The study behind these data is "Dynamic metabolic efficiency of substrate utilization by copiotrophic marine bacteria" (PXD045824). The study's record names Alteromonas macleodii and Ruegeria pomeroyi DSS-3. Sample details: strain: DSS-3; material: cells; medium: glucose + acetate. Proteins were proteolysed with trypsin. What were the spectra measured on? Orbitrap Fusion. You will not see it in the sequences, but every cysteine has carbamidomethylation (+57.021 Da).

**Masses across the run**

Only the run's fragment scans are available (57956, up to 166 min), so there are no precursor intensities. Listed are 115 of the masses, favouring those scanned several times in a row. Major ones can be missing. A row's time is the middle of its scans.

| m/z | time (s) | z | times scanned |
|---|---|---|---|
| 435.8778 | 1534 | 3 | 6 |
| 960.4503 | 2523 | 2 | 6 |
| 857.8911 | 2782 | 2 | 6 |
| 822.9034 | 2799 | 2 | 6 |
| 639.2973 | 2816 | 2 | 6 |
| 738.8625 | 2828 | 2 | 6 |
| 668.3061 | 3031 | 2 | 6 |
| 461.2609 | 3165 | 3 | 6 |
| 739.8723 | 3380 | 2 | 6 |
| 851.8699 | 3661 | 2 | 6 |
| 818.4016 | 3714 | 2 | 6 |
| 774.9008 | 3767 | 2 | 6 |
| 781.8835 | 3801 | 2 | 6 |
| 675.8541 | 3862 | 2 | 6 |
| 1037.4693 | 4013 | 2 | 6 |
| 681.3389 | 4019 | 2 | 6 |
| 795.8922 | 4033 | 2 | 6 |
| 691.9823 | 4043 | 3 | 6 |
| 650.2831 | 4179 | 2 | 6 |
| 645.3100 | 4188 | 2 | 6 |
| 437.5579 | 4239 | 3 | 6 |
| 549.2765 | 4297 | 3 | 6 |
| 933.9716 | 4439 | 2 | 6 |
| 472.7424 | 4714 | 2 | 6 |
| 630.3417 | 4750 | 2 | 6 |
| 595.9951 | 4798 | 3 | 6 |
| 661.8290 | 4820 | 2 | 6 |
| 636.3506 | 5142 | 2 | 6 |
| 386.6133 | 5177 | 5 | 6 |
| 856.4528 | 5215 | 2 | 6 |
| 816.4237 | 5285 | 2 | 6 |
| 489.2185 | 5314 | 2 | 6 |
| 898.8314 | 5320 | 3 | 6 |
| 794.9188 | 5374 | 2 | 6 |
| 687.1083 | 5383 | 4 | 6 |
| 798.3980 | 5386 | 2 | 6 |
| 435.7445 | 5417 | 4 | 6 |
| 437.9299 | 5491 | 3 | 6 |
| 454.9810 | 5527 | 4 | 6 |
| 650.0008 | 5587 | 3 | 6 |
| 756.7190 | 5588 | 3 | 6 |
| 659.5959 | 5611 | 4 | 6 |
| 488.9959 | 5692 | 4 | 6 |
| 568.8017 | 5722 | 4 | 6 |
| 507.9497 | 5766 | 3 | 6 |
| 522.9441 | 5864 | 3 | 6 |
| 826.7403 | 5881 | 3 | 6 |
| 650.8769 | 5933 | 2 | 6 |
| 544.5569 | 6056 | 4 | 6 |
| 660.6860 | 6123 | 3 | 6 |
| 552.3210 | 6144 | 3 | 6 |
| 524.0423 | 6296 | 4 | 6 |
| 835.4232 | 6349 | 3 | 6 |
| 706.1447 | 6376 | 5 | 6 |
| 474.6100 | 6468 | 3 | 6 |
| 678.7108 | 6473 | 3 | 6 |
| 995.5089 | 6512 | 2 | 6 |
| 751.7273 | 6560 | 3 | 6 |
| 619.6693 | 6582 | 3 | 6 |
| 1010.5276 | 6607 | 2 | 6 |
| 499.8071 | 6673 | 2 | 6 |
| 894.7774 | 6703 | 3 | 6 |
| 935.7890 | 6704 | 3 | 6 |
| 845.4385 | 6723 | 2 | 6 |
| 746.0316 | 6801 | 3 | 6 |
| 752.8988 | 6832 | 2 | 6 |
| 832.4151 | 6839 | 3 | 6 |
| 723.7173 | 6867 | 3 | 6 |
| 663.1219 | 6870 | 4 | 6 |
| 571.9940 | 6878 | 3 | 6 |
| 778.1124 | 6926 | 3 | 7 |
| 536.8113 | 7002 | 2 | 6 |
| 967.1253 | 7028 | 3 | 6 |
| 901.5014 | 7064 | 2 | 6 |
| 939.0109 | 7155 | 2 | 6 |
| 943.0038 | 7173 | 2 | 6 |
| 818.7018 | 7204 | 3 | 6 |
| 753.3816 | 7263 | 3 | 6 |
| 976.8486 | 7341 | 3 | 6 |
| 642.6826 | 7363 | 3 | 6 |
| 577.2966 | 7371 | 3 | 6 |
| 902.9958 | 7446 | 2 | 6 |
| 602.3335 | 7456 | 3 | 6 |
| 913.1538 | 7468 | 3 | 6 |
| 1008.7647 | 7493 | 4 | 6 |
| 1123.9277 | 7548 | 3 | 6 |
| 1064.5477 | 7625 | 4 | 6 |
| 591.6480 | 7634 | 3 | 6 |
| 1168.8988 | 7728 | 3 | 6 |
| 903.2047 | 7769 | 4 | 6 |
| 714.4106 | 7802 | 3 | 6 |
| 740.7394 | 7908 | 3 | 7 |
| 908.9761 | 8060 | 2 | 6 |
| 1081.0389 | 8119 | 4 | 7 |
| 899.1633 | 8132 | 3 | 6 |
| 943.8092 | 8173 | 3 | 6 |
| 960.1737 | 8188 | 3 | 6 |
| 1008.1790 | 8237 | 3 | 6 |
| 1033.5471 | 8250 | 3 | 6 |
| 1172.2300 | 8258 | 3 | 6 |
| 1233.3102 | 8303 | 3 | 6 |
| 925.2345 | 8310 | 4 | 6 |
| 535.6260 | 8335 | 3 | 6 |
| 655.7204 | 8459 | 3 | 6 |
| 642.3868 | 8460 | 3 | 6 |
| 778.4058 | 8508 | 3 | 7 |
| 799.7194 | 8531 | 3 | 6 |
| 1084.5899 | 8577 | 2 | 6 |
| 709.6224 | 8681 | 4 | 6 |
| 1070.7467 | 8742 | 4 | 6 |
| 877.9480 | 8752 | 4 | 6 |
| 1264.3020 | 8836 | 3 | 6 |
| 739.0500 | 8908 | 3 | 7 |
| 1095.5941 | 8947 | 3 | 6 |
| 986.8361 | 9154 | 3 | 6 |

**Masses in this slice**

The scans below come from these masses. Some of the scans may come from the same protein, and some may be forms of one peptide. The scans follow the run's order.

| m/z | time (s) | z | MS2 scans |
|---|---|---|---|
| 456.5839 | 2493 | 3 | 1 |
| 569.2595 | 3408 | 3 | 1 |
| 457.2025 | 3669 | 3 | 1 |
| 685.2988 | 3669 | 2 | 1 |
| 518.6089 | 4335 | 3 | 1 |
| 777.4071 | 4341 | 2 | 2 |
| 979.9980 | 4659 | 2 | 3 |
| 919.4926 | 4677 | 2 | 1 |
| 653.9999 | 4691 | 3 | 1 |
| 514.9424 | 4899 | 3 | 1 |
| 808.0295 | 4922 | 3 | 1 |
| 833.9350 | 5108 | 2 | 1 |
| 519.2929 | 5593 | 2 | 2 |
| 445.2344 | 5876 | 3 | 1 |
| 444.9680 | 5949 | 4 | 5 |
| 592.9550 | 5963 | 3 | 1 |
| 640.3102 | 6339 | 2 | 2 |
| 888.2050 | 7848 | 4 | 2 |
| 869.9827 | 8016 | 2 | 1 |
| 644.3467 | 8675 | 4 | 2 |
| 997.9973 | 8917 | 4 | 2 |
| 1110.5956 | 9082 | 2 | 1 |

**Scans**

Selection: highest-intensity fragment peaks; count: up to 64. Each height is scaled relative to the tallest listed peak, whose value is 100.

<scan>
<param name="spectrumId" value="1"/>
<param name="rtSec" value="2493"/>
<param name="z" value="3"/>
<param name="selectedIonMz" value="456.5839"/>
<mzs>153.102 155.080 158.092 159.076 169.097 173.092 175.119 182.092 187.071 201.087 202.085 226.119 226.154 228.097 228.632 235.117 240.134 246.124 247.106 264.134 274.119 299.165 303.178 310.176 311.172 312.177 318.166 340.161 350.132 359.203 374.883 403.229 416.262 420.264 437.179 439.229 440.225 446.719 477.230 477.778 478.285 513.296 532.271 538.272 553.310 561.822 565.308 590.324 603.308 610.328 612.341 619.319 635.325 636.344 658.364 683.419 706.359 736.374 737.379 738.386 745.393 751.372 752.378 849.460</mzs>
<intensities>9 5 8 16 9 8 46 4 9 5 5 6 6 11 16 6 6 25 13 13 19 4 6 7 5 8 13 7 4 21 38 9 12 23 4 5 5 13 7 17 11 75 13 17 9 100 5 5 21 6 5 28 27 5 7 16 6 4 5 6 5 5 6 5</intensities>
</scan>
Possible identities:
1) GSTPADRPQAIVR, near certain
Protein: HTH-type transcriptional regulator BetI (betI, Q5LUH2)
Marked peaks: 175.119 (y1) | 683.419 (y6) | 420.264 (y7++) | 477.778 (y8++) | 513.296 (y9++) | 561.822 (y10++) | 374.883 (y10+++) | 612.341 (y11++) | 158.092 (y1-NH3) | 553.310 (y10-NH3++) | 228.097 (b3-H2O) | 446.719 (b9-H2O++) | 440.225 (int. PADR)

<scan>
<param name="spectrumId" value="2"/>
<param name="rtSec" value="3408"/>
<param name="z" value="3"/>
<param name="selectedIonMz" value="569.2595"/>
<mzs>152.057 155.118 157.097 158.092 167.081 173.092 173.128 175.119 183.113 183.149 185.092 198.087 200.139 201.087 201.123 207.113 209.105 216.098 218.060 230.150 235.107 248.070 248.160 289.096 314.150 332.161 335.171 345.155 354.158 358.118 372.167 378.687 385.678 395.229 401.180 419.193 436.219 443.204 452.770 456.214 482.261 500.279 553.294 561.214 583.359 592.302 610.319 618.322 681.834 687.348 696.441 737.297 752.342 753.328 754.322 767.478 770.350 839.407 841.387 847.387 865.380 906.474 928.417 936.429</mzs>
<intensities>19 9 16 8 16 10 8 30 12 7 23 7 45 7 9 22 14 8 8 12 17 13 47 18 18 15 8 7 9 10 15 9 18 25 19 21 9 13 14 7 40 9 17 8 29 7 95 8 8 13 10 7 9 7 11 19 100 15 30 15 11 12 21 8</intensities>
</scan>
Possible identities:
1) AKPSFSCSACGASFTK, near certain
Protein: DNA repair protein RadA (radA, Q5LQ22)
Marked peaks: 248.160 (y2) | 395.229 (y3) | 482.261 (y4) | 553.294 (y5) | 610.319 (y6) | 770.350 (y7) | 385.678 (y7++) | 841.387 (y8) | 928.417 (y9) | 200.139 (b2) | 618.322 (b6) | 865.380 (b8) | 936.429 (b9) | 230.150 (y2-H2O) | 752.342 (y7-H2O) | 753.328 (y7-NH3) | 183.113 (b2-NH3) | 157.097 (int. PS-CO) | 167.081 (int. PS-H2O) | 185.092 (int. PS) | 198.087 (int. GAS-H2O) | 207.113 (int. SF-CO) | 216.098 (int. GAS) | 218.060 (int. CG) | 235.107 (int. SF) | 248.070 (int. SC) | 289.096 (int. ACG) | 314.150 (int. PSF-H2O) | 332.161 (int. PSF) | 419.193 (int. PSFS)

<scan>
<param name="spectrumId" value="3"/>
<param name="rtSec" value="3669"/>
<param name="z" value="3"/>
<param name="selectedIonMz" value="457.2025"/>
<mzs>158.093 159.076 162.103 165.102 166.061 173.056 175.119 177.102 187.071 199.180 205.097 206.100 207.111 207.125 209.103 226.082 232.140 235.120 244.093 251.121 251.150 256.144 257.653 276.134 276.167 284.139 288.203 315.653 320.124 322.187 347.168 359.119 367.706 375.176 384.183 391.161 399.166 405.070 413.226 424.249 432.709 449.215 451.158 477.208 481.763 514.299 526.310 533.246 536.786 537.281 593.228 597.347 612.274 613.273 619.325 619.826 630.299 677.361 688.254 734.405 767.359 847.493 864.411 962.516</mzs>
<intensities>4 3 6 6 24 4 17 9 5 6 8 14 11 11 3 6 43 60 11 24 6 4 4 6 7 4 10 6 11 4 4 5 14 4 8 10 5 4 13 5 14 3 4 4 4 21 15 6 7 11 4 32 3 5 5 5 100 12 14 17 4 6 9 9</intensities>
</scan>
Possible identities:
1) FGDADPHPWDGR, near certain
Protein: Glycosyl hydrolase, family 25 (SPO3258, Q5LNE7)
Marked peaks: 175.119 (y1) | 232.140 (y2) | 347.168 (y3) | 533.246 (y4) | 630.299 (y5) | 315.653 (y5++) | 767.359 (y6) | 384.183 (y6++) | 864.411 (y7) | 432.709 (y7++) | 205.097 (b2) | 320.124 (b3) | 391.161 (b4) | 158.093 (y1-NH3) | 613.273 (y5-NH3) | 375.176 (y6-H2O++) | 177.102 (a2) | 244.093 (int. GDA) | 359.119 (int. GDAD) | 399.166 (int. PWD)

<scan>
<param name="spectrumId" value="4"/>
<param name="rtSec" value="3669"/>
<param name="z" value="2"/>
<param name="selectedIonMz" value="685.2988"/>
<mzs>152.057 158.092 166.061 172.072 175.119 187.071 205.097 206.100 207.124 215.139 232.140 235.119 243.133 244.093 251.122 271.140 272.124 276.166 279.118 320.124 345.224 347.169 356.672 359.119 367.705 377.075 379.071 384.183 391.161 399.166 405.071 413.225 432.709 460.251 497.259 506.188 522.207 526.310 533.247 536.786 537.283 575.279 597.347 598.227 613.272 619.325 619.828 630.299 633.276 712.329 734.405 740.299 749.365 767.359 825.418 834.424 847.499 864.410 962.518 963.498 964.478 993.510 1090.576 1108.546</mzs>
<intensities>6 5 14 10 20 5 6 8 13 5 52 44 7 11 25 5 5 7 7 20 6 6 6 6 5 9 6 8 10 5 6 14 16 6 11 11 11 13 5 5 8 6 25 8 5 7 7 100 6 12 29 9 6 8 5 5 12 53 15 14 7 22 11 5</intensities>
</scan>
The same neutral mass as scan 3, in a different charge state and at about the same time. Shared peaks include scan 3's y2, y3, y4, y5, y6, y6++, y7 and y7++.
Possible identities:
1) FGDADPHPWDGR, near certain
Protein: Glycosyl hydrolase, family 25 (SPO3258, Q5LNE7)
Marked peaks: 175.119 (y1) | 232.140 (y2) | 347.169 (y3) | 533.247 (y4) | 630.299 (y5) | 767.359 (y6) | 384.183 (y6++) | 864.410 (y7) | 432.709 (y7++) | 205.097 (b2) | 320.124 (b3) | 391.161 (b4) | 506.188 (b5) | 740.299 (b7) | 158.092 (y1-NH3) | 613.272 (y5-NH3) | 187.071 (int. DA) | 207.124 (int. PH-CO) | 235.119 (int. PH) | 244.093 (int. GDA) | 359.119 (int. GDAD) | 399.166 (int. PWD) | 633.276 (int. PHPWD)
Likely co-fragmented peptide: MFQDLHALHTR, 2+, precursor 684.85. Ions: 276.166 (y2) | 279.118 (b2) | 413.225 (y3) | 526.310 (y4) | 597.347 (y5) | 734.405 (y6) | 962.518 (y8) | 1090.576 (y9)

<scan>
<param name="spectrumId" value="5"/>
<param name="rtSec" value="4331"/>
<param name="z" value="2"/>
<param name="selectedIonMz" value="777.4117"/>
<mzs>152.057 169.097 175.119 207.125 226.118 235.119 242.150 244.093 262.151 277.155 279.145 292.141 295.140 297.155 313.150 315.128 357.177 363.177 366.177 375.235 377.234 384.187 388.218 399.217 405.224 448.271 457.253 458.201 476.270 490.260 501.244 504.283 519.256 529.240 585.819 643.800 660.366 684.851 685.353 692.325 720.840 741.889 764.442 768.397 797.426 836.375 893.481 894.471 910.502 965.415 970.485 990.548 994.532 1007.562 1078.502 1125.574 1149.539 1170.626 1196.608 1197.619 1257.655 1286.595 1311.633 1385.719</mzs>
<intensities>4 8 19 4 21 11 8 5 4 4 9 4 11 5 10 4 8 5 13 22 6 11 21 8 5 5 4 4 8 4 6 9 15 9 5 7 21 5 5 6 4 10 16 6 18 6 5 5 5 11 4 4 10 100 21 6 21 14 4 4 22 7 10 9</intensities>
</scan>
Possible identities:
1) APQSYPIHGIDISR, very likely
Protein: Glycosyl hydrolase, family 25 (SPO3258, Q5LNE7)
Marked peaks: 175.119 (y1) | 262.151 (y2) | 375.235 (y3) | 490.260 (y4) | 660.366 (y6) | 797.426 (y7) | 399.217 (y7++) | 910.502 (y8) | 1007.562 (y9) | 504.283 (y9++) | 1170.626 (y10) | 585.819 (y10++) | 1257.655 (y11) | 1385.719 (y12) | 741.889 (y13++) | 169.097 (b2) | 297.155 (b3) | 384.187 (b4) | 893.481 (y8-NH3) | 684.851 (y12-NH3++) | 279.145 (b3-H2O) | 366.177 (b4-H2O) | 529.240 (b5-H2O) | 768.397 (p-H2O++) | 226.118 (int. PQ) | 295.140 (int. PQS-H2O) | 313.150 (int. PQS) | 405.224 (int. PIHG) | 685.353 (y12-NH3++ isotope)

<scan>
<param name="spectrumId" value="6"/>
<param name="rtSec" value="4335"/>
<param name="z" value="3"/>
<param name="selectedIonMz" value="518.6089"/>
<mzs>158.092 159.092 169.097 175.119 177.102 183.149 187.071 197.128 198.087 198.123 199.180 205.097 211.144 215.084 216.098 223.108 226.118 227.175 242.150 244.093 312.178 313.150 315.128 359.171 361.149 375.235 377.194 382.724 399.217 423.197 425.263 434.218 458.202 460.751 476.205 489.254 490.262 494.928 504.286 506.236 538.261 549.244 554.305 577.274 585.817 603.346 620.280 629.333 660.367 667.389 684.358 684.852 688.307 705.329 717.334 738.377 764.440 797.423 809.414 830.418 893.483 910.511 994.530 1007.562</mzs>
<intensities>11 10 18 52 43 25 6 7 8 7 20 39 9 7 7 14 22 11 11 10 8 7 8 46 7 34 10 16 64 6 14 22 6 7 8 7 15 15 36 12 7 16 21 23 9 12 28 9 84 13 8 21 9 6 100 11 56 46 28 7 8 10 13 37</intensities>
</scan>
The same neutral mass as scan 5, at another charge and at about the same time. The peaks in common include scan 5's y4, y6, y7, y7++, y8, y9, y9++ and y10++.
Possible identities:
1) APQSYPIHGIDISR, near certain
Protein: Glycosyl hydrolase, family 25 (SPO3258, Q5LNE7)
Marked peaks: 175.119 (y1) | 375.235 (y3) | 490.262 (y4) | 603.346 (y5) | 660.367 (y6) | 797.423 (y7) | 399.217 (y7++) | 910.511 (y8) | 1007.562 (y9) | 504.286 (y9++) | 585.817 (y10++) | 629.333 (y11++) | 494.928 (y13+++) | 169.097 (b2) | 158.092 (y1-NH3) | 893.483 (y8-NH3) | 684.358 (y12-H2O++) | 684.852 (y12-NH3++) | 313.150 (int. PQS) | 423.197 (int. HGID)
Likely co-fragmented peptide: IQDAMTEPLEIHR, 3+, precursor 518.26. Ions: 242.150 (b2) | 312.178 (y2) | 425.263 (y3) | 554.305 (y4) | 667.389 (y5) | 764.440 (y6) | 994.530 (y8)

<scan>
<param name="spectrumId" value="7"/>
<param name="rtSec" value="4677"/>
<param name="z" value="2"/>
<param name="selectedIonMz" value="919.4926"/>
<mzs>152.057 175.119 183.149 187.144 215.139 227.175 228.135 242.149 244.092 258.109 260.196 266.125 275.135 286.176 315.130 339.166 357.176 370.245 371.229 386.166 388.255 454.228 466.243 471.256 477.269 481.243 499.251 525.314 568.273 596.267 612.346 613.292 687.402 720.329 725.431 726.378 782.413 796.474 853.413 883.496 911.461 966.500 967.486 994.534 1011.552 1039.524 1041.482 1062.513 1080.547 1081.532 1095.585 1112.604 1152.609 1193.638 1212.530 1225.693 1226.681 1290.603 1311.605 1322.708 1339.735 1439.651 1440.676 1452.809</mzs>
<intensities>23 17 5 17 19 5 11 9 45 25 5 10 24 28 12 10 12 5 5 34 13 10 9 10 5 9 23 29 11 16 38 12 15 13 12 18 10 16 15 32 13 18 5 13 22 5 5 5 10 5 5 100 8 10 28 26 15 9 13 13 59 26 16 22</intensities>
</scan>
Possible identities:
1) AADQLNITQSALSHQIK, near certain
Protein: HTH-type transcriptional regulator MetR (metR, Q5LP37)
Marked peaks: 260.196 (y2) | 388.255 (y3) | 525.314 (y4) | 612.346 (y5) | 725.431 (y6) | 796.474 (y7) | 883.496 (y8) | 1011.552 (y9) | 1112.604 (y10) | 1225.693 (y11) | 1339.735 (y12) | 1452.809 (y13) | 258.109 (b3) | 386.166 (b4) | 499.251 (b5) | 613.292 (b6) | 726.378 (b7) | 370.245 (y3-H2O) | 371.229 (y3-NH3) | 994.534 (y9-NH3) | 1095.585 (y10-NH3) | 1322.708 (y12-NH3) | 481.243 (b5-H2O) | 596.267 (b6-NH3) | 471.256 (a5) | 187.144 (int. IT-CO) | 215.139 (int. IT) | 228.135 (int. LN) | 242.149 (int. QL) | 244.092 (int. DQ) | 266.125 (int. HQ) | 315.130 (int. ADQ) | 357.176 (int. DQL) | 466.243 (int. LSHQ)

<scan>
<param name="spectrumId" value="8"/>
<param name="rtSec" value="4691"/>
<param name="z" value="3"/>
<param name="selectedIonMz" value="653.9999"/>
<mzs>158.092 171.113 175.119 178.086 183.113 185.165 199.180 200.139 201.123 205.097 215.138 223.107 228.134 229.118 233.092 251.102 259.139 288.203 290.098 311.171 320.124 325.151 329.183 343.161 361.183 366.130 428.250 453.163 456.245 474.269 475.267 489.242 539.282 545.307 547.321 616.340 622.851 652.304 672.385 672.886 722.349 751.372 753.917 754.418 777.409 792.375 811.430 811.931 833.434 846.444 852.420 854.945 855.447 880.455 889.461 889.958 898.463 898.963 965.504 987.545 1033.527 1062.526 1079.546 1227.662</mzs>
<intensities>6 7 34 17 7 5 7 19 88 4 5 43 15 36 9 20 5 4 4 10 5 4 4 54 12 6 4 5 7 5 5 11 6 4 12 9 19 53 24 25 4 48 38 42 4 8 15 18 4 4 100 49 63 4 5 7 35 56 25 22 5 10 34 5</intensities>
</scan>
Possible identities:
1) YSSDYVTRPLTETGITR at M+1, near certain
Protein: HTH-type transcriptional regulator MetR (metR, Q5LP37)
Marked peaks: 175.119 (y1) | 547.321 (y5) | 777.409 (y7) | 987.545 (y9) | 622.851 (y11++) | 672.385 (y12++) | 753.917 (y13++) | 811.430 (y14++) | 854.945 (y15++) | 898.463 (y16++) | 251.102 (b2) | 453.163 (b4) | 158.092 (y1-NH3) | 259.139 (y2-NH3) | 1227.662 (y11-NH3) | 889.461 (y16-H2O++) | 233.092 (b2-H2O) | 320.124 (b3-H2O) | 223.107 (a2) | 290.098 (int. SSD) | 366.130 (int. SDY) | 672.886 (y12++ isotope) | 754.418 (y13++ isotope) | 811.931 (y14++ isotope) | 855.447 (y15++ isotope) | 889.958 (y16-H2O++ isotope) | 898.963 (y16++ isotope)

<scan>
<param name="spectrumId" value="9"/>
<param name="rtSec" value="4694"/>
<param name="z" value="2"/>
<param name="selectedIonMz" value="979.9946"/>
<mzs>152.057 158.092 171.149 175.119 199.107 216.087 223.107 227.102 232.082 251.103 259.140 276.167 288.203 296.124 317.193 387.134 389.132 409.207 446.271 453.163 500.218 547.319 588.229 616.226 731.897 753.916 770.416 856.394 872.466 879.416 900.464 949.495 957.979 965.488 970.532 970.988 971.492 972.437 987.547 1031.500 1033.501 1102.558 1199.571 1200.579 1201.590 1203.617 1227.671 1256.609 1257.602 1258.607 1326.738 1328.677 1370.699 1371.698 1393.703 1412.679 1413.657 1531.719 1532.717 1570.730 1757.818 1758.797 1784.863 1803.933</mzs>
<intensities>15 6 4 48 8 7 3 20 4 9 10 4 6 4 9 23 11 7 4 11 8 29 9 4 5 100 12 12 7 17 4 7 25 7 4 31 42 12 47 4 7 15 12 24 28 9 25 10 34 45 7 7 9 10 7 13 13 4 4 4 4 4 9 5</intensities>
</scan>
Possible identities:
1) YSSDYVTRPLTETGITR, near certain
Protein: HTH-type transcriptional regulator MetR (metR, Q5LP37)
Marked peaks: 175.119 (y1) | 276.167 (y2) | 446.271 (y4) | 547.319 (y5) | 987.547 (y9) | 753.916 (y13++) | 251.103 (b2) | 453.163 (b4) | 616.226 (b5) | 972.437 (b8) | 1412.679 (b12) | 1570.730 (b14) | 1784.863 (b16) | 158.092 (y1-NH3) | 259.140 (y2-NH3) | 970.532 (y9-NH3) | 1227.671 (y11-NH3) | 1326.738 (y12-NH3) | 223.107 (a2) | 588.229 (a5) | 970.988 (p-H2O++) | 971.492 (p-NH3++)

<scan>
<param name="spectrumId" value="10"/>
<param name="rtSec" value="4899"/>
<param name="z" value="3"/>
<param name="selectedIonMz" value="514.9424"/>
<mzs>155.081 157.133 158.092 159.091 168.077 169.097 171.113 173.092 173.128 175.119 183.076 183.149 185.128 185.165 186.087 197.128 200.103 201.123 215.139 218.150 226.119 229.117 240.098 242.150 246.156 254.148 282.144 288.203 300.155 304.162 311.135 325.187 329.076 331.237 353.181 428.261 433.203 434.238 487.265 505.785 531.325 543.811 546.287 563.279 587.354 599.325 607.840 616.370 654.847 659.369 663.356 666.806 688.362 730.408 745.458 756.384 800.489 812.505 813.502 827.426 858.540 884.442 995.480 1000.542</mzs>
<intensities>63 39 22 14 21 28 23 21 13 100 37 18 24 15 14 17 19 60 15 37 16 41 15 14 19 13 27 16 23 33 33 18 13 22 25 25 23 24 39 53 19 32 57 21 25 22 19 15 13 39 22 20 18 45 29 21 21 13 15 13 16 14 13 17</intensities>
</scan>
Possible identities:
1) EAQQIERLEDLAK, very likely
Protein: chorismate mutase (SPO3252, Q5LNF3)
Marked peaks: 218.150 (y2) | 331.237 (y3) | 487.265 (y8++) | 543.811 (y9++) | 607.840 (y10++) | 201.123 (y2-NH3) | 599.325 (y10-NH3++) | 663.356 (y11-NH3++) | 183.076 (b2-H2O) | 311.135 (b3-H2O) | 173.092 (a2) | 300.155 (int. DLA)
Likely co-fragmented peptide: QGLALLEER, 2+, precursor 514.79. Ions: 175.119 (y1) | 186.087 (b2) | 304.162 (y2) | 433.203 (y3) | 546.287 (y4) | 659.369 (y5) | 730.408 (y6)

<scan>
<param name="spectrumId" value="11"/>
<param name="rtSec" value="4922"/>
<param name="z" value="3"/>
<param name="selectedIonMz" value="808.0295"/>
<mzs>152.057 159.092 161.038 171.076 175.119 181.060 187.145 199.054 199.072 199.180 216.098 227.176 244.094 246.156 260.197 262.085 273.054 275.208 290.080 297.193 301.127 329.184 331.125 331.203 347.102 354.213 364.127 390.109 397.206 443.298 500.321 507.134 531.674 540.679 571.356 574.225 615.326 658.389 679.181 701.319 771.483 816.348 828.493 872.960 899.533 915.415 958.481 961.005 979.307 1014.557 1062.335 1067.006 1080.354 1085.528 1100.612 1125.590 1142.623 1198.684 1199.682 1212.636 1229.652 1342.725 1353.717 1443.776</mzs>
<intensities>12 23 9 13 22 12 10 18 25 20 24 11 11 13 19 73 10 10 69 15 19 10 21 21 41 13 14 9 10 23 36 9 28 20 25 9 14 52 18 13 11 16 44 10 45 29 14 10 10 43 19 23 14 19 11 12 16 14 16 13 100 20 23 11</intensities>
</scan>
Possible identities:
1) CEGCGDWNTISQDAGLSAGPAKK, near certain
Protein: DNA repair protein RadA (radA, Q5LQ22)
Marked peaks: 275.208 (y2) | 443.298 (y4) | 500.321 (y5) | 571.356 (y6) | 658.389 (y7) | 771.483 (y8) | 828.493 (y9) | 899.533 (y10) | 1014.557 (y11) | 1142.623 (y12) | 1229.652 (y13) | 615.326 (y13++) | 1342.725 (y14) | 1443.776 (y15) | 958.481 (y19++) | 1067.006 (y21++) | 290.080 (b2) | 347.102 (b3) | 507.134 (b4) | 679.181 (b6) | 979.307 (b8) | 1080.354 (b9) | 1125.590 (y12-NH3) | 1212.636 (y13-NH3) | 1062.335 (b9-H2O) | 262.085 (a2) | 216.098 (int. NT) | 244.094 (int. QD) | 297.193 (int. PAK) | 301.127 (int. WN) | 329.184 (int. NTI) | 331.125 (int. SQD) | 354.213 (int. GPAK) | 390.109 (int. GCGD) | 159.092 (Imm-W)

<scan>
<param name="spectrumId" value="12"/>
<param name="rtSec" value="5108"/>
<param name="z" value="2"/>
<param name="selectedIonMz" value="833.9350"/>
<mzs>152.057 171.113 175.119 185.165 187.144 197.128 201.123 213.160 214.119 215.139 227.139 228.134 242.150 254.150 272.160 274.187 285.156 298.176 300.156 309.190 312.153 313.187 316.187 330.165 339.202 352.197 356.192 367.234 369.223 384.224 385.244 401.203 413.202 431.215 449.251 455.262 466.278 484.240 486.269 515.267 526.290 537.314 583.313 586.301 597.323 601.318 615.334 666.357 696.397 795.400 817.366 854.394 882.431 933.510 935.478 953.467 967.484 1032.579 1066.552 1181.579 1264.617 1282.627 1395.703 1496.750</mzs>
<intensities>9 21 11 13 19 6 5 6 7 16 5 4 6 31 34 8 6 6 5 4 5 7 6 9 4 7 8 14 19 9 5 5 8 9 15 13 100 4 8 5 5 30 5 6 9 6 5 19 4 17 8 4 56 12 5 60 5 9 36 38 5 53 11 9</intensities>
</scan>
Possible identities:
1) AVTLTDLASEEAPPPR, near certain
Protein: DNA repair protein RadA (radA, Q5LQ22)
Marked peaks: 175.119 (y1) | 369.223 (y3) | 466.278 (y4) | 537.314 (y5) | 666.357 (y6) | 795.400 (y7) | 882.431 (y8) | 953.467 (y9) | 1066.552 (y10) | 1181.579 (y11) | 1282.627 (y12) | 1496.750 (y14) | 171.113 (b2) | 272.160 (b3) | 385.244 (b4) | 601.318 (b6) | 1395.703 (b14) | 352.197 (y3-NH3) | 449.251 (y4-NH3) | 1264.617 (y12-H2O) | 254.150 (b3-H2O) | 367.234 (b4-H2O) | 583.313 (b6-H2O) | 696.397 (b7-H2O) | 187.144 (int. TL-CO) | 197.128 (int. TL-H2O) | 201.123 (int. VT) | 215.139 (int. TL) | 298.176 (int. TLT-H2O) | 300.156 (int. DLA) | 312.153 (int. LTD-H2O) | 316.187 (int. TLT) | 330.165 (int. LTD) | 401.203 (int. TDLA) | 431.215 (int. TLTD)

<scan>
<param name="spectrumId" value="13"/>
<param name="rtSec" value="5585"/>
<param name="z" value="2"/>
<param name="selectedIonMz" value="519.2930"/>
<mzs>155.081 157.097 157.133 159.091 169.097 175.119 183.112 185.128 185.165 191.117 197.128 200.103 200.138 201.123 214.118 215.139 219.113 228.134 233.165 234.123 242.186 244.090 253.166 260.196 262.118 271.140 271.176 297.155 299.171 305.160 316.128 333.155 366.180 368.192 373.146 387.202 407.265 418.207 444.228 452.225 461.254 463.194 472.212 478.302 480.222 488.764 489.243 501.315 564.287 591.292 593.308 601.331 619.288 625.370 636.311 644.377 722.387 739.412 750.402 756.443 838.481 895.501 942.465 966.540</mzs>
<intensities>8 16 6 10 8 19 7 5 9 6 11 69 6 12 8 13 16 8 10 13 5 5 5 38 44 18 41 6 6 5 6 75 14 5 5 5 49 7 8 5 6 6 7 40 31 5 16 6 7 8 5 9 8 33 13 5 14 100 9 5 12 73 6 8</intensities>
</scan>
Possible identities:
1) AAGVNFAFIK, near certain
Protein: Glycosyl hydrolase, family 25 (SPO3258, Q5LNE7)
Marked peaks: 260.196 (y2) | 407.265 (y3) | 478.302 (y4) | 625.370 (y5) | 739.412 (y6) | 838.481 (y7) | 895.501 (y8) | 966.540 (y9) | 200.103 (b3) | 299.171 (b4) | 242.186 (y2-H2O) | 722.387 (y6-NH3) | 271.176 (a4) | 157.097 (int. GV) | 191.117 (int. FA-CO) | 214.118 (int. VN) | 219.113 (int. FA) | 228.134 (int. AGV) | 234.123 (int. NF-CO) | 262.118 (int. NF) | 271.140 (int. GVN) | 333.155 (int. NFA) | 366.180 (int. FAF) | 418.207 (int. GVNF) | 480.222 (int. NFAF)

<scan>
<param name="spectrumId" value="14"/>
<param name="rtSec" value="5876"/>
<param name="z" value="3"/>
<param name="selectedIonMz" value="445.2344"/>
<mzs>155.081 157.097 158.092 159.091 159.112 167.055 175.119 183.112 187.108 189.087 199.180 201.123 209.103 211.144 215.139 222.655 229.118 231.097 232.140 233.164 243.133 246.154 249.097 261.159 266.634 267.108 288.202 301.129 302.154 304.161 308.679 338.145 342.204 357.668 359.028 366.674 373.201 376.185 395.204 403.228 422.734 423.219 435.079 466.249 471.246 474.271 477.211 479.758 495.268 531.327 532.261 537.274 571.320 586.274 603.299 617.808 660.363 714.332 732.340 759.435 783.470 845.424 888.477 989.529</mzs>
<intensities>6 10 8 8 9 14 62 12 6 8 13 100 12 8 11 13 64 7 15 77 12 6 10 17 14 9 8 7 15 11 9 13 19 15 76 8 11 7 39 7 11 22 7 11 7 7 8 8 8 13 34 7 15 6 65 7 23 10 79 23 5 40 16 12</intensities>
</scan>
Possible identities:
1) FLDLLEAHYGR, likely
2) FLDILEAHYGR, long shot
The I/L forms fit the peaks equally well.
Protein: Glycosyl hydrolase, family 25 (SPO3258, Q5LNE7)
Marked peaks for the first candidate: 175.119 (y1) | 232.140 (y2) | 395.204 (y3) | 532.261 (y4) | 266.634 (y4++) | 603.299 (y5) | 302.154 (y5++) | 732.340 (y6) | 366.674 (y6++) | 845.424 (y7) | 423.219 (y7++) | 479.758 (y8++) | 537.274 (y9++) | 261.159 (b2) | 376.185 (b3) | 158.092 (y1-NH3) | 586.274 (y5-NH3) | 714.332 (y6-H2O) | 357.668 (y6-H2O++) | 471.246 (y8-NH3++) | 233.164 (a2) | 201.123 (int. LD-CO) | 209.103 (int. AH) | 215.139 (int. LE-CO) | 229.118 (int. LD) | 243.133 (int. LE) | 301.129 (int. HY) | 338.145 (int. EAH) | 342.204 (int. LDL)

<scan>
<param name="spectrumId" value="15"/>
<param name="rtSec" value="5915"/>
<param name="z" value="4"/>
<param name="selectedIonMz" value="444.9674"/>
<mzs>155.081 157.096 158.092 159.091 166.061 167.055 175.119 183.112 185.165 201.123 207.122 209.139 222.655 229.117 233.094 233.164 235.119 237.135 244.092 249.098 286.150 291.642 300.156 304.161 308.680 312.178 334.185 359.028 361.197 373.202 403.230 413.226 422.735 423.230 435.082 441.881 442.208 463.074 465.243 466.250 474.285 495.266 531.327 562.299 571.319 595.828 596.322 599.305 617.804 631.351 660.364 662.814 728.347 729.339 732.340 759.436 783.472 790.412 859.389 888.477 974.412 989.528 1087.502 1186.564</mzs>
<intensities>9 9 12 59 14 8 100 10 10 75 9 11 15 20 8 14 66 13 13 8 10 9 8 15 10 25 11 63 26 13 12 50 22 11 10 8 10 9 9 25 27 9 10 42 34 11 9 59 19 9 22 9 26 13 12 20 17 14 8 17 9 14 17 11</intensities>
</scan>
Possible identities:
1) GADLPHVLDMEWTHR, near certain
Protein: Glycosyl hydrolase, family 25 (SPO3258, Q5LNE7)
Marked peaks: 175.119 (y1) | 312.178 (y2) | 413.226 (y3) | 599.305 (y4) | 300.156 (y4++) | 728.347 (y5) | 859.389 (y6) | 974.412 (y7) | 1087.502 (y8) | 1186.564 (y9) | 441.881 (y10+++) | 244.092 (b3) | 158.092 (y1-NH3) | 291.642 (y4-NH3++) | 334.185 (int. PHV) | 465.243 (int. HVLD) | 562.299 (int. PHVLD) | 159.091 (Imm-W)

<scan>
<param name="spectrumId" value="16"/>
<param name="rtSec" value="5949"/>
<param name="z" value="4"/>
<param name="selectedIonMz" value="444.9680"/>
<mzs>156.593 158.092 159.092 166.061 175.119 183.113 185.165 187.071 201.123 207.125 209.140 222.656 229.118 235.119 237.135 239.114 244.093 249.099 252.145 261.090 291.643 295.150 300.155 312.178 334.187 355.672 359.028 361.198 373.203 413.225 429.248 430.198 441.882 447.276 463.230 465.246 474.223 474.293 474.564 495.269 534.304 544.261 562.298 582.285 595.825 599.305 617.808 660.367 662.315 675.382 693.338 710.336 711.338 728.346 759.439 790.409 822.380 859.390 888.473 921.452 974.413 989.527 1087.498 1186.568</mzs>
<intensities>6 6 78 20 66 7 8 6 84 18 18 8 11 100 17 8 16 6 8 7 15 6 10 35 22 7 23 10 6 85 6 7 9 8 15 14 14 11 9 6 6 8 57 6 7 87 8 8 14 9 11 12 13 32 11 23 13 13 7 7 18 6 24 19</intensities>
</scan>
Same precursor as scan 15. Shared peaks include scan 15's y4, y4++, y5, y6, y7, y8, y9 and y10+++.
Possible identities:
1) GADLPHVLDMEWTHR, near certain
Protein: Glycosyl hydrolase, family 25 (SPO3258, Q5LNE7)
Marked peaks: 175.119 (y1) | 312.178 (y2) | 156.593 (y2++) | 413.225 (y3) | 599.305 (y4) | 300.155 (y4++) | 728.346 (y5) | 859.390 (y6) | 430.198 (y6++) | 974.413 (y7) | 1087.498 (y8) | 1186.568 (y9) | 662.315 (y10++) | 441.882 (y10+++) | 244.093 (b3) | 158.092 (y1-NH3) | 295.150 (y2-NH3) | 291.643 (y4-NH3++) | 710.336 (y5-H2O) | 355.672 (y5-H2O++) | 187.071 (int. AD) | 201.123 (int. DL-CO) | 207.125 (int. PH-CO) | 209.140 (int. HV-CO) | 229.118 (int. DL) | 235.119 (int. PH) | 237.135 (int. HV) | 239.114 (int. TH) | 261.090 (int. ME) | 334.187 (int. PHV) | 463.230 (int. DLPH) | 465.246 (int. HVLD) | 562.298 (int. PHVLD) | 693.338 (int. PHVLDM) | 159.092 (Imm-W)

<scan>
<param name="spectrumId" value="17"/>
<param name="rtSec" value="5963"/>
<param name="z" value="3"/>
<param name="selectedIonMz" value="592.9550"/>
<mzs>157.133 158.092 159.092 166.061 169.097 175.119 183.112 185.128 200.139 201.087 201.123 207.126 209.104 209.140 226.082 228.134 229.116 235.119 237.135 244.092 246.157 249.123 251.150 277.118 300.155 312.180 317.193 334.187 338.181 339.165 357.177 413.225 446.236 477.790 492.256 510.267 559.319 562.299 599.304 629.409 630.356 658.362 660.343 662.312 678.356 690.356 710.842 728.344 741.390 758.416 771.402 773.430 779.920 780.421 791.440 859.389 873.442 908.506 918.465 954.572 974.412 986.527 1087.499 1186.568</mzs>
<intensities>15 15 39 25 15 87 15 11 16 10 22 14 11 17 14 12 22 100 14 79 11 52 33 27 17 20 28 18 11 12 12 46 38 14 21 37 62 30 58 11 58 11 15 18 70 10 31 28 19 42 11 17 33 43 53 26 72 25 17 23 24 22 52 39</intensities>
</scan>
Same neutral mass as scan 16, in a different charge state and at about the same time. Recurring here: that scan's y4, y4++, y5, y6, y7, y8, y9 and y10++.
Possible identities:
1) GADLPHVLDMEWTHR, near certain
Protein: Glycosyl hydrolase, family 25 (SPO3258, Q5LNE7)
Marked peaks: 175.119 (y1) | 312.180 (y2) | 413.225 (y3) | 599.304 (y4) | 300.155 (y4++) | 728.344 (y5) | 859.389 (y6) | 974.412 (y7) | 1087.499 (y8) | 1186.568 (y9) | 662.312 (y10++) | 710.842 (y11++) | 244.092 (b3) | 357.177 (b4) | 690.356 (b7) | 918.465 (b9) | 158.092 (y1-NH3) | 226.082 (b3-H2O) | 339.165 (b4-H2O) | 334.187 (int. PHV) | 562.299 (int. PHVLD) | 159.092 (Imm-W)

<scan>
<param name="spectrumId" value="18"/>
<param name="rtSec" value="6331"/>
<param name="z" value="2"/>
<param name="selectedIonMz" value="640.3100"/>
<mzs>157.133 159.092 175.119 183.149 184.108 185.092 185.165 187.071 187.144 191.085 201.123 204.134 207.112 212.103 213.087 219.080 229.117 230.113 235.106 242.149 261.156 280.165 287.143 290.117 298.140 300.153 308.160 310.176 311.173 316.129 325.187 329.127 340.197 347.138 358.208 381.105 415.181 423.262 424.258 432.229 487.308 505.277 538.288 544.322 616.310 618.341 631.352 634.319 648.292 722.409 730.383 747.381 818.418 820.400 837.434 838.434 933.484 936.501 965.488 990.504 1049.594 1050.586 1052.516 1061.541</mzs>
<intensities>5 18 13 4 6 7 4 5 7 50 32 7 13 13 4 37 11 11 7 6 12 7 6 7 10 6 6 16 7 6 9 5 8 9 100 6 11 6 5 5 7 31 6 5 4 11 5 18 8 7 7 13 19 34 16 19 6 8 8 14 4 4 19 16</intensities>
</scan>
Possible identities:
1) SMAGLWEFPGGK, near certain
Protein: 8-oxo-dGTP diphosphatase (mutT, Q5LWL5)
Marked peaks: 204.134 (y2) | 261.156 (y3) | 358.208 (y4) | 505.277 (y5) | 634.319 (y6) | 820.400 (y7) | 933.484 (y8) | 990.504 (y9) | 1061.541 (y10) | 219.080 (b2) | 290.117 (b3) | 347.138 (b4) | 340.197 (y4-H2O) | 616.310 (y6-H2O) | 329.127 (b4-H2O) | 191.085 (a2) | 212.103 (int. PGG) | 242.149 (int. AGL) | 316.129 (int. WE) | 159.092 (Imm-W)
Likely co-fragmented peptide: QTLVDALDIYK, 2+, precursor 639.85. Ions: 230.113 (b2) | 310.176 (y2) | 423.262 (y3) | 538.288 (y4) | 722.409 (y6) | 837.434 (y7) | 936.501 (y8) | 1049.594 (y9)

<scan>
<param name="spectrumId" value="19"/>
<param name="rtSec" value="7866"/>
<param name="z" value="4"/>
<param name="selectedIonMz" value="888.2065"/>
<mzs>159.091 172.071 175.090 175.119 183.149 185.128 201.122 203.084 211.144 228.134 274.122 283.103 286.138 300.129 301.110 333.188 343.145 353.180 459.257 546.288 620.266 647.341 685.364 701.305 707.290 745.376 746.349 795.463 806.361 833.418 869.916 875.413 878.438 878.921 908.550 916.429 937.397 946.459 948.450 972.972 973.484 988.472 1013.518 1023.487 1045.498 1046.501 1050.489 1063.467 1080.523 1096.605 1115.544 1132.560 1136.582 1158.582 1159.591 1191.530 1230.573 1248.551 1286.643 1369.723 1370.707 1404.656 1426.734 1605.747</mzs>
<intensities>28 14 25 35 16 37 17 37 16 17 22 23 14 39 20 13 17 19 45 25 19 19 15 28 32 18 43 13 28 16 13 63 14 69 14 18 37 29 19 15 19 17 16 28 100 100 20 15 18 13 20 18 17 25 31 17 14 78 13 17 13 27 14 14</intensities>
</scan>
Possible identities: no peptide assigned

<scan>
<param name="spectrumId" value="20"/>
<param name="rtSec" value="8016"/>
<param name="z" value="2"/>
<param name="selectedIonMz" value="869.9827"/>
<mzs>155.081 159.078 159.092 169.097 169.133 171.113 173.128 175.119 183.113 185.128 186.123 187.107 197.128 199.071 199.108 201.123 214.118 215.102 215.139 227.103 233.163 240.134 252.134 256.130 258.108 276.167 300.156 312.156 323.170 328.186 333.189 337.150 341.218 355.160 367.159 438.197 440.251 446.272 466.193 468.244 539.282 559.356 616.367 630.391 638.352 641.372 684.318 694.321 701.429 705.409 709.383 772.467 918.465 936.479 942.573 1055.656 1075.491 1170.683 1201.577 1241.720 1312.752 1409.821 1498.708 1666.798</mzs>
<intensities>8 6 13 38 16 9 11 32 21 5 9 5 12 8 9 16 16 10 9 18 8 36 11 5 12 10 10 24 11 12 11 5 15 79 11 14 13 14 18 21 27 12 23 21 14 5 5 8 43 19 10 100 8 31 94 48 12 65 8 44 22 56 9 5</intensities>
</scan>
Possible identities:
1) ISEPAADLAVAAALLSAR, very likely
Protein: DNA repair protein RadA (radA, Q5LQ22)
Marked peaks: 175.119 (y1) | 333.189 (y3) | 446.272 (y4) | 559.356 (y5) | 630.391 (y6) | 701.429 (y7) | 772.467 (y8) | 942.573 (y10) | 1055.656 (y11) | 1170.683 (y12) | 1241.720 (y13) | 1312.752 (y14) | 1409.821 (y15) | 705.409 (y15++) | 201.123 (b2) | 684.318 (b7) | 183.113 (b2-H2O) | 312.156 (b3-H2O) | 173.128 (a2) | 159.078 (int. SA) | 169.097 (int. PA) | 171.113 (int. AV) | 185.128 (int. LA) | 199.108 (int. EP-CO) | 214.118 (int. AAA) | 227.103 (int. EP) | 240.134 (int. PAA) | 258.108 (int. AAD) | 300.156 (int. ADL) | 355.160 (int. PAAD) | 468.244 (int. PAADL) | 539.282 (int. PAADLA)

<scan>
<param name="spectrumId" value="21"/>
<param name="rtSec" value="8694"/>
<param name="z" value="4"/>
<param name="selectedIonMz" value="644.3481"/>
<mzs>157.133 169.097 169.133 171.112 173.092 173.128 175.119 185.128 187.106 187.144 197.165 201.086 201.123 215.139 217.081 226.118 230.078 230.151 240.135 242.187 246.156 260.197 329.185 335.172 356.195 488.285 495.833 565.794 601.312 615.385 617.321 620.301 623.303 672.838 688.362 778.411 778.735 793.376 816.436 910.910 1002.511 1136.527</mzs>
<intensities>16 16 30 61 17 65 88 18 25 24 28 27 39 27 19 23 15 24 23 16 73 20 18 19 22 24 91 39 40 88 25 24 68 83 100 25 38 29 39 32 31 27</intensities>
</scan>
Possible identities: none found

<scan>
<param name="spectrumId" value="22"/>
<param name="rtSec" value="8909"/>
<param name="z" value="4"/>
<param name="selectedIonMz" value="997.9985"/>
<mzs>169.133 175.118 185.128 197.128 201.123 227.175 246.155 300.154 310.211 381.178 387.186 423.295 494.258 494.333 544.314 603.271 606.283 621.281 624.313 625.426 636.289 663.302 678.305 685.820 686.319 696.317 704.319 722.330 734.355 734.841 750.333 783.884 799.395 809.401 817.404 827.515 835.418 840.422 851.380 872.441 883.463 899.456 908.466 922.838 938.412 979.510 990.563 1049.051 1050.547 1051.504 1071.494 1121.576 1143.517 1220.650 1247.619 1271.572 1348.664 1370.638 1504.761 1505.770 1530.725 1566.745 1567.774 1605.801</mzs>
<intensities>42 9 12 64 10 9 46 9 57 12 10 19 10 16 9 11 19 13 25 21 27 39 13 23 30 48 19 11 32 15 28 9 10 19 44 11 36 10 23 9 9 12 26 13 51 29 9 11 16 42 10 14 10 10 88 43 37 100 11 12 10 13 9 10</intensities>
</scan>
Possible identities: unknown

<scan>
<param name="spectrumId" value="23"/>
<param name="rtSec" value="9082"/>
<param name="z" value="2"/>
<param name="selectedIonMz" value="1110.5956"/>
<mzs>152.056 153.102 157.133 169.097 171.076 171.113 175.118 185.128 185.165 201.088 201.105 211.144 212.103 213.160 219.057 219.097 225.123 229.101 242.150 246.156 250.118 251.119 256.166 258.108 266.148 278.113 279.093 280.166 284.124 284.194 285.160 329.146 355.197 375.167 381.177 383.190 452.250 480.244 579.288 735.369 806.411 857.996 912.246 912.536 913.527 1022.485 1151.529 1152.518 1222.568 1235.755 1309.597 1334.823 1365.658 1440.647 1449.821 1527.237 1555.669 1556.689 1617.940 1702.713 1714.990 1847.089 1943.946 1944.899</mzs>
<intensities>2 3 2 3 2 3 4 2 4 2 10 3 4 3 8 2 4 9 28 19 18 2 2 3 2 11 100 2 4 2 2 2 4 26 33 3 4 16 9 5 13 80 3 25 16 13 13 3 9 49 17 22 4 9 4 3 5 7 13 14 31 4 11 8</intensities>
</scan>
Possible identities:
1) NYPMPPADVPLIPILRDWL, very likely
Protein: 8-oxo-dGTP diphosphatase (mutT, Q5LWL5)
Marked peaks: 912.536 (y7) | 1235.755 (y10) | 1334.823 (y11) | 1617.940 (y14) | 1714.990 (y15) | 857.996 (y15++) | 278.113 (b2) | 375.167 (b3) | 250.118 (a2) | 266.148 (int. PPA) | 284.124 (int. PAD) | 381.177 (int. PPAD) | 383.190 (int. PADV) | 480.244 (int. PPADV)

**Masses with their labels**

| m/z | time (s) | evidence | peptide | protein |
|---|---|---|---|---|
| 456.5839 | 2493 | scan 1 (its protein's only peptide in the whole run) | GSTPADRPQAIVR | betI (rests on one peptide) |
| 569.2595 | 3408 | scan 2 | AKPSFSCSACGASFTK | radA |
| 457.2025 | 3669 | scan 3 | FGDADPHPWDGR | Glycosyl hydrolase, family 25 (Q5LNE7) |
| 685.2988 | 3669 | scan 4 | FGDADPHPWDGR | Glycosyl hydrolase, family 25 (Q5LNE7) |
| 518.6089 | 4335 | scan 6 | APQSYPIHGIDISR | Glycosyl hydrolase, family 25 (Q5LNE7) |
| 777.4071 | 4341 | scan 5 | APQSYPIHGIDISR | Glycosyl hydrolase, family 25 (Q5LNE7) |
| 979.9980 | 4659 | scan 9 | YSSDYVTRPLTETGITR | metR |
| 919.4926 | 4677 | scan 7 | AADQLNITQSALSHQIK | metR |
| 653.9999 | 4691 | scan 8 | YSSDYVTRPLTETGITR at M+1 | metR |
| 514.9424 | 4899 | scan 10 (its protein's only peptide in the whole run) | EAQQIERLEDLAK | chorismate mutase (Q5LNF3) (rests on one peptide) |
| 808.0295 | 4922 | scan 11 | CEGCGDWNTISQDAGLSAGPAKK | radA |
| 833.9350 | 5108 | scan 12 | AVTLTDLASEEAPPPR | radA |
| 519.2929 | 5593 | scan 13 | AAGVNFAFIK | Glycosyl hydrolase, family 25 (Q5LNE7) |
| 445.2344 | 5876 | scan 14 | FLDLLEAHYGR (I or L uncertain) | Glycosyl hydrolase, family 25 (Q5LNE7) |
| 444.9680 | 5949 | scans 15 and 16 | GADLPHVLDMEWTHR | Glycosyl hydrolase, family 25 (Q5LNE7) |
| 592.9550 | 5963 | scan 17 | GADLPHVLDMEWTHR | Glycosyl hydrolase, family 25 (Q5LNE7) |
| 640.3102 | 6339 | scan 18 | SMAGLWEFPGGK | mutT |
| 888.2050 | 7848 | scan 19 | unlabelled | - |
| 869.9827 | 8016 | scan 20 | ISEPAADLAVAAALLSAR | radA |
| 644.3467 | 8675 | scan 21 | unlabelled | - |
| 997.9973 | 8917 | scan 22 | unlabelled | - |
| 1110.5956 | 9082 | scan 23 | NYPMPPADVPLIPILRDWL | mutT |

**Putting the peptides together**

- Scans 2, 11, 12 and 20: 4 peptides of DNA repair protein RadA (radA, Q5LQ22). These scans cover residues 2-17, 22-44, 53-68 and 361-378 of its 453 residues.
- Scans 3, 4, 5, 6, 13, 14, 15, 16 and 17: 5 peptides of Glycosyl hydrolase, family 25 (SPO3258, Q5LNE7). These scans cover residues 46-71, 83-92, 144-158 and 178-188 of its 269 residues.
- Scans 7, 8 and 9: 2 peptides of HTH-type transcriptional regulator MetR (metR, Q5LP37). These scans cover residues 23-39 and 252-268 of its 301 residues.
- Scans 18 and 23: 2 peptides of 8-oxo-dGTP diphosphatase (mutT, Q5LWL5). These scans cover residues 28-39 and 114-132 of its 132 residues.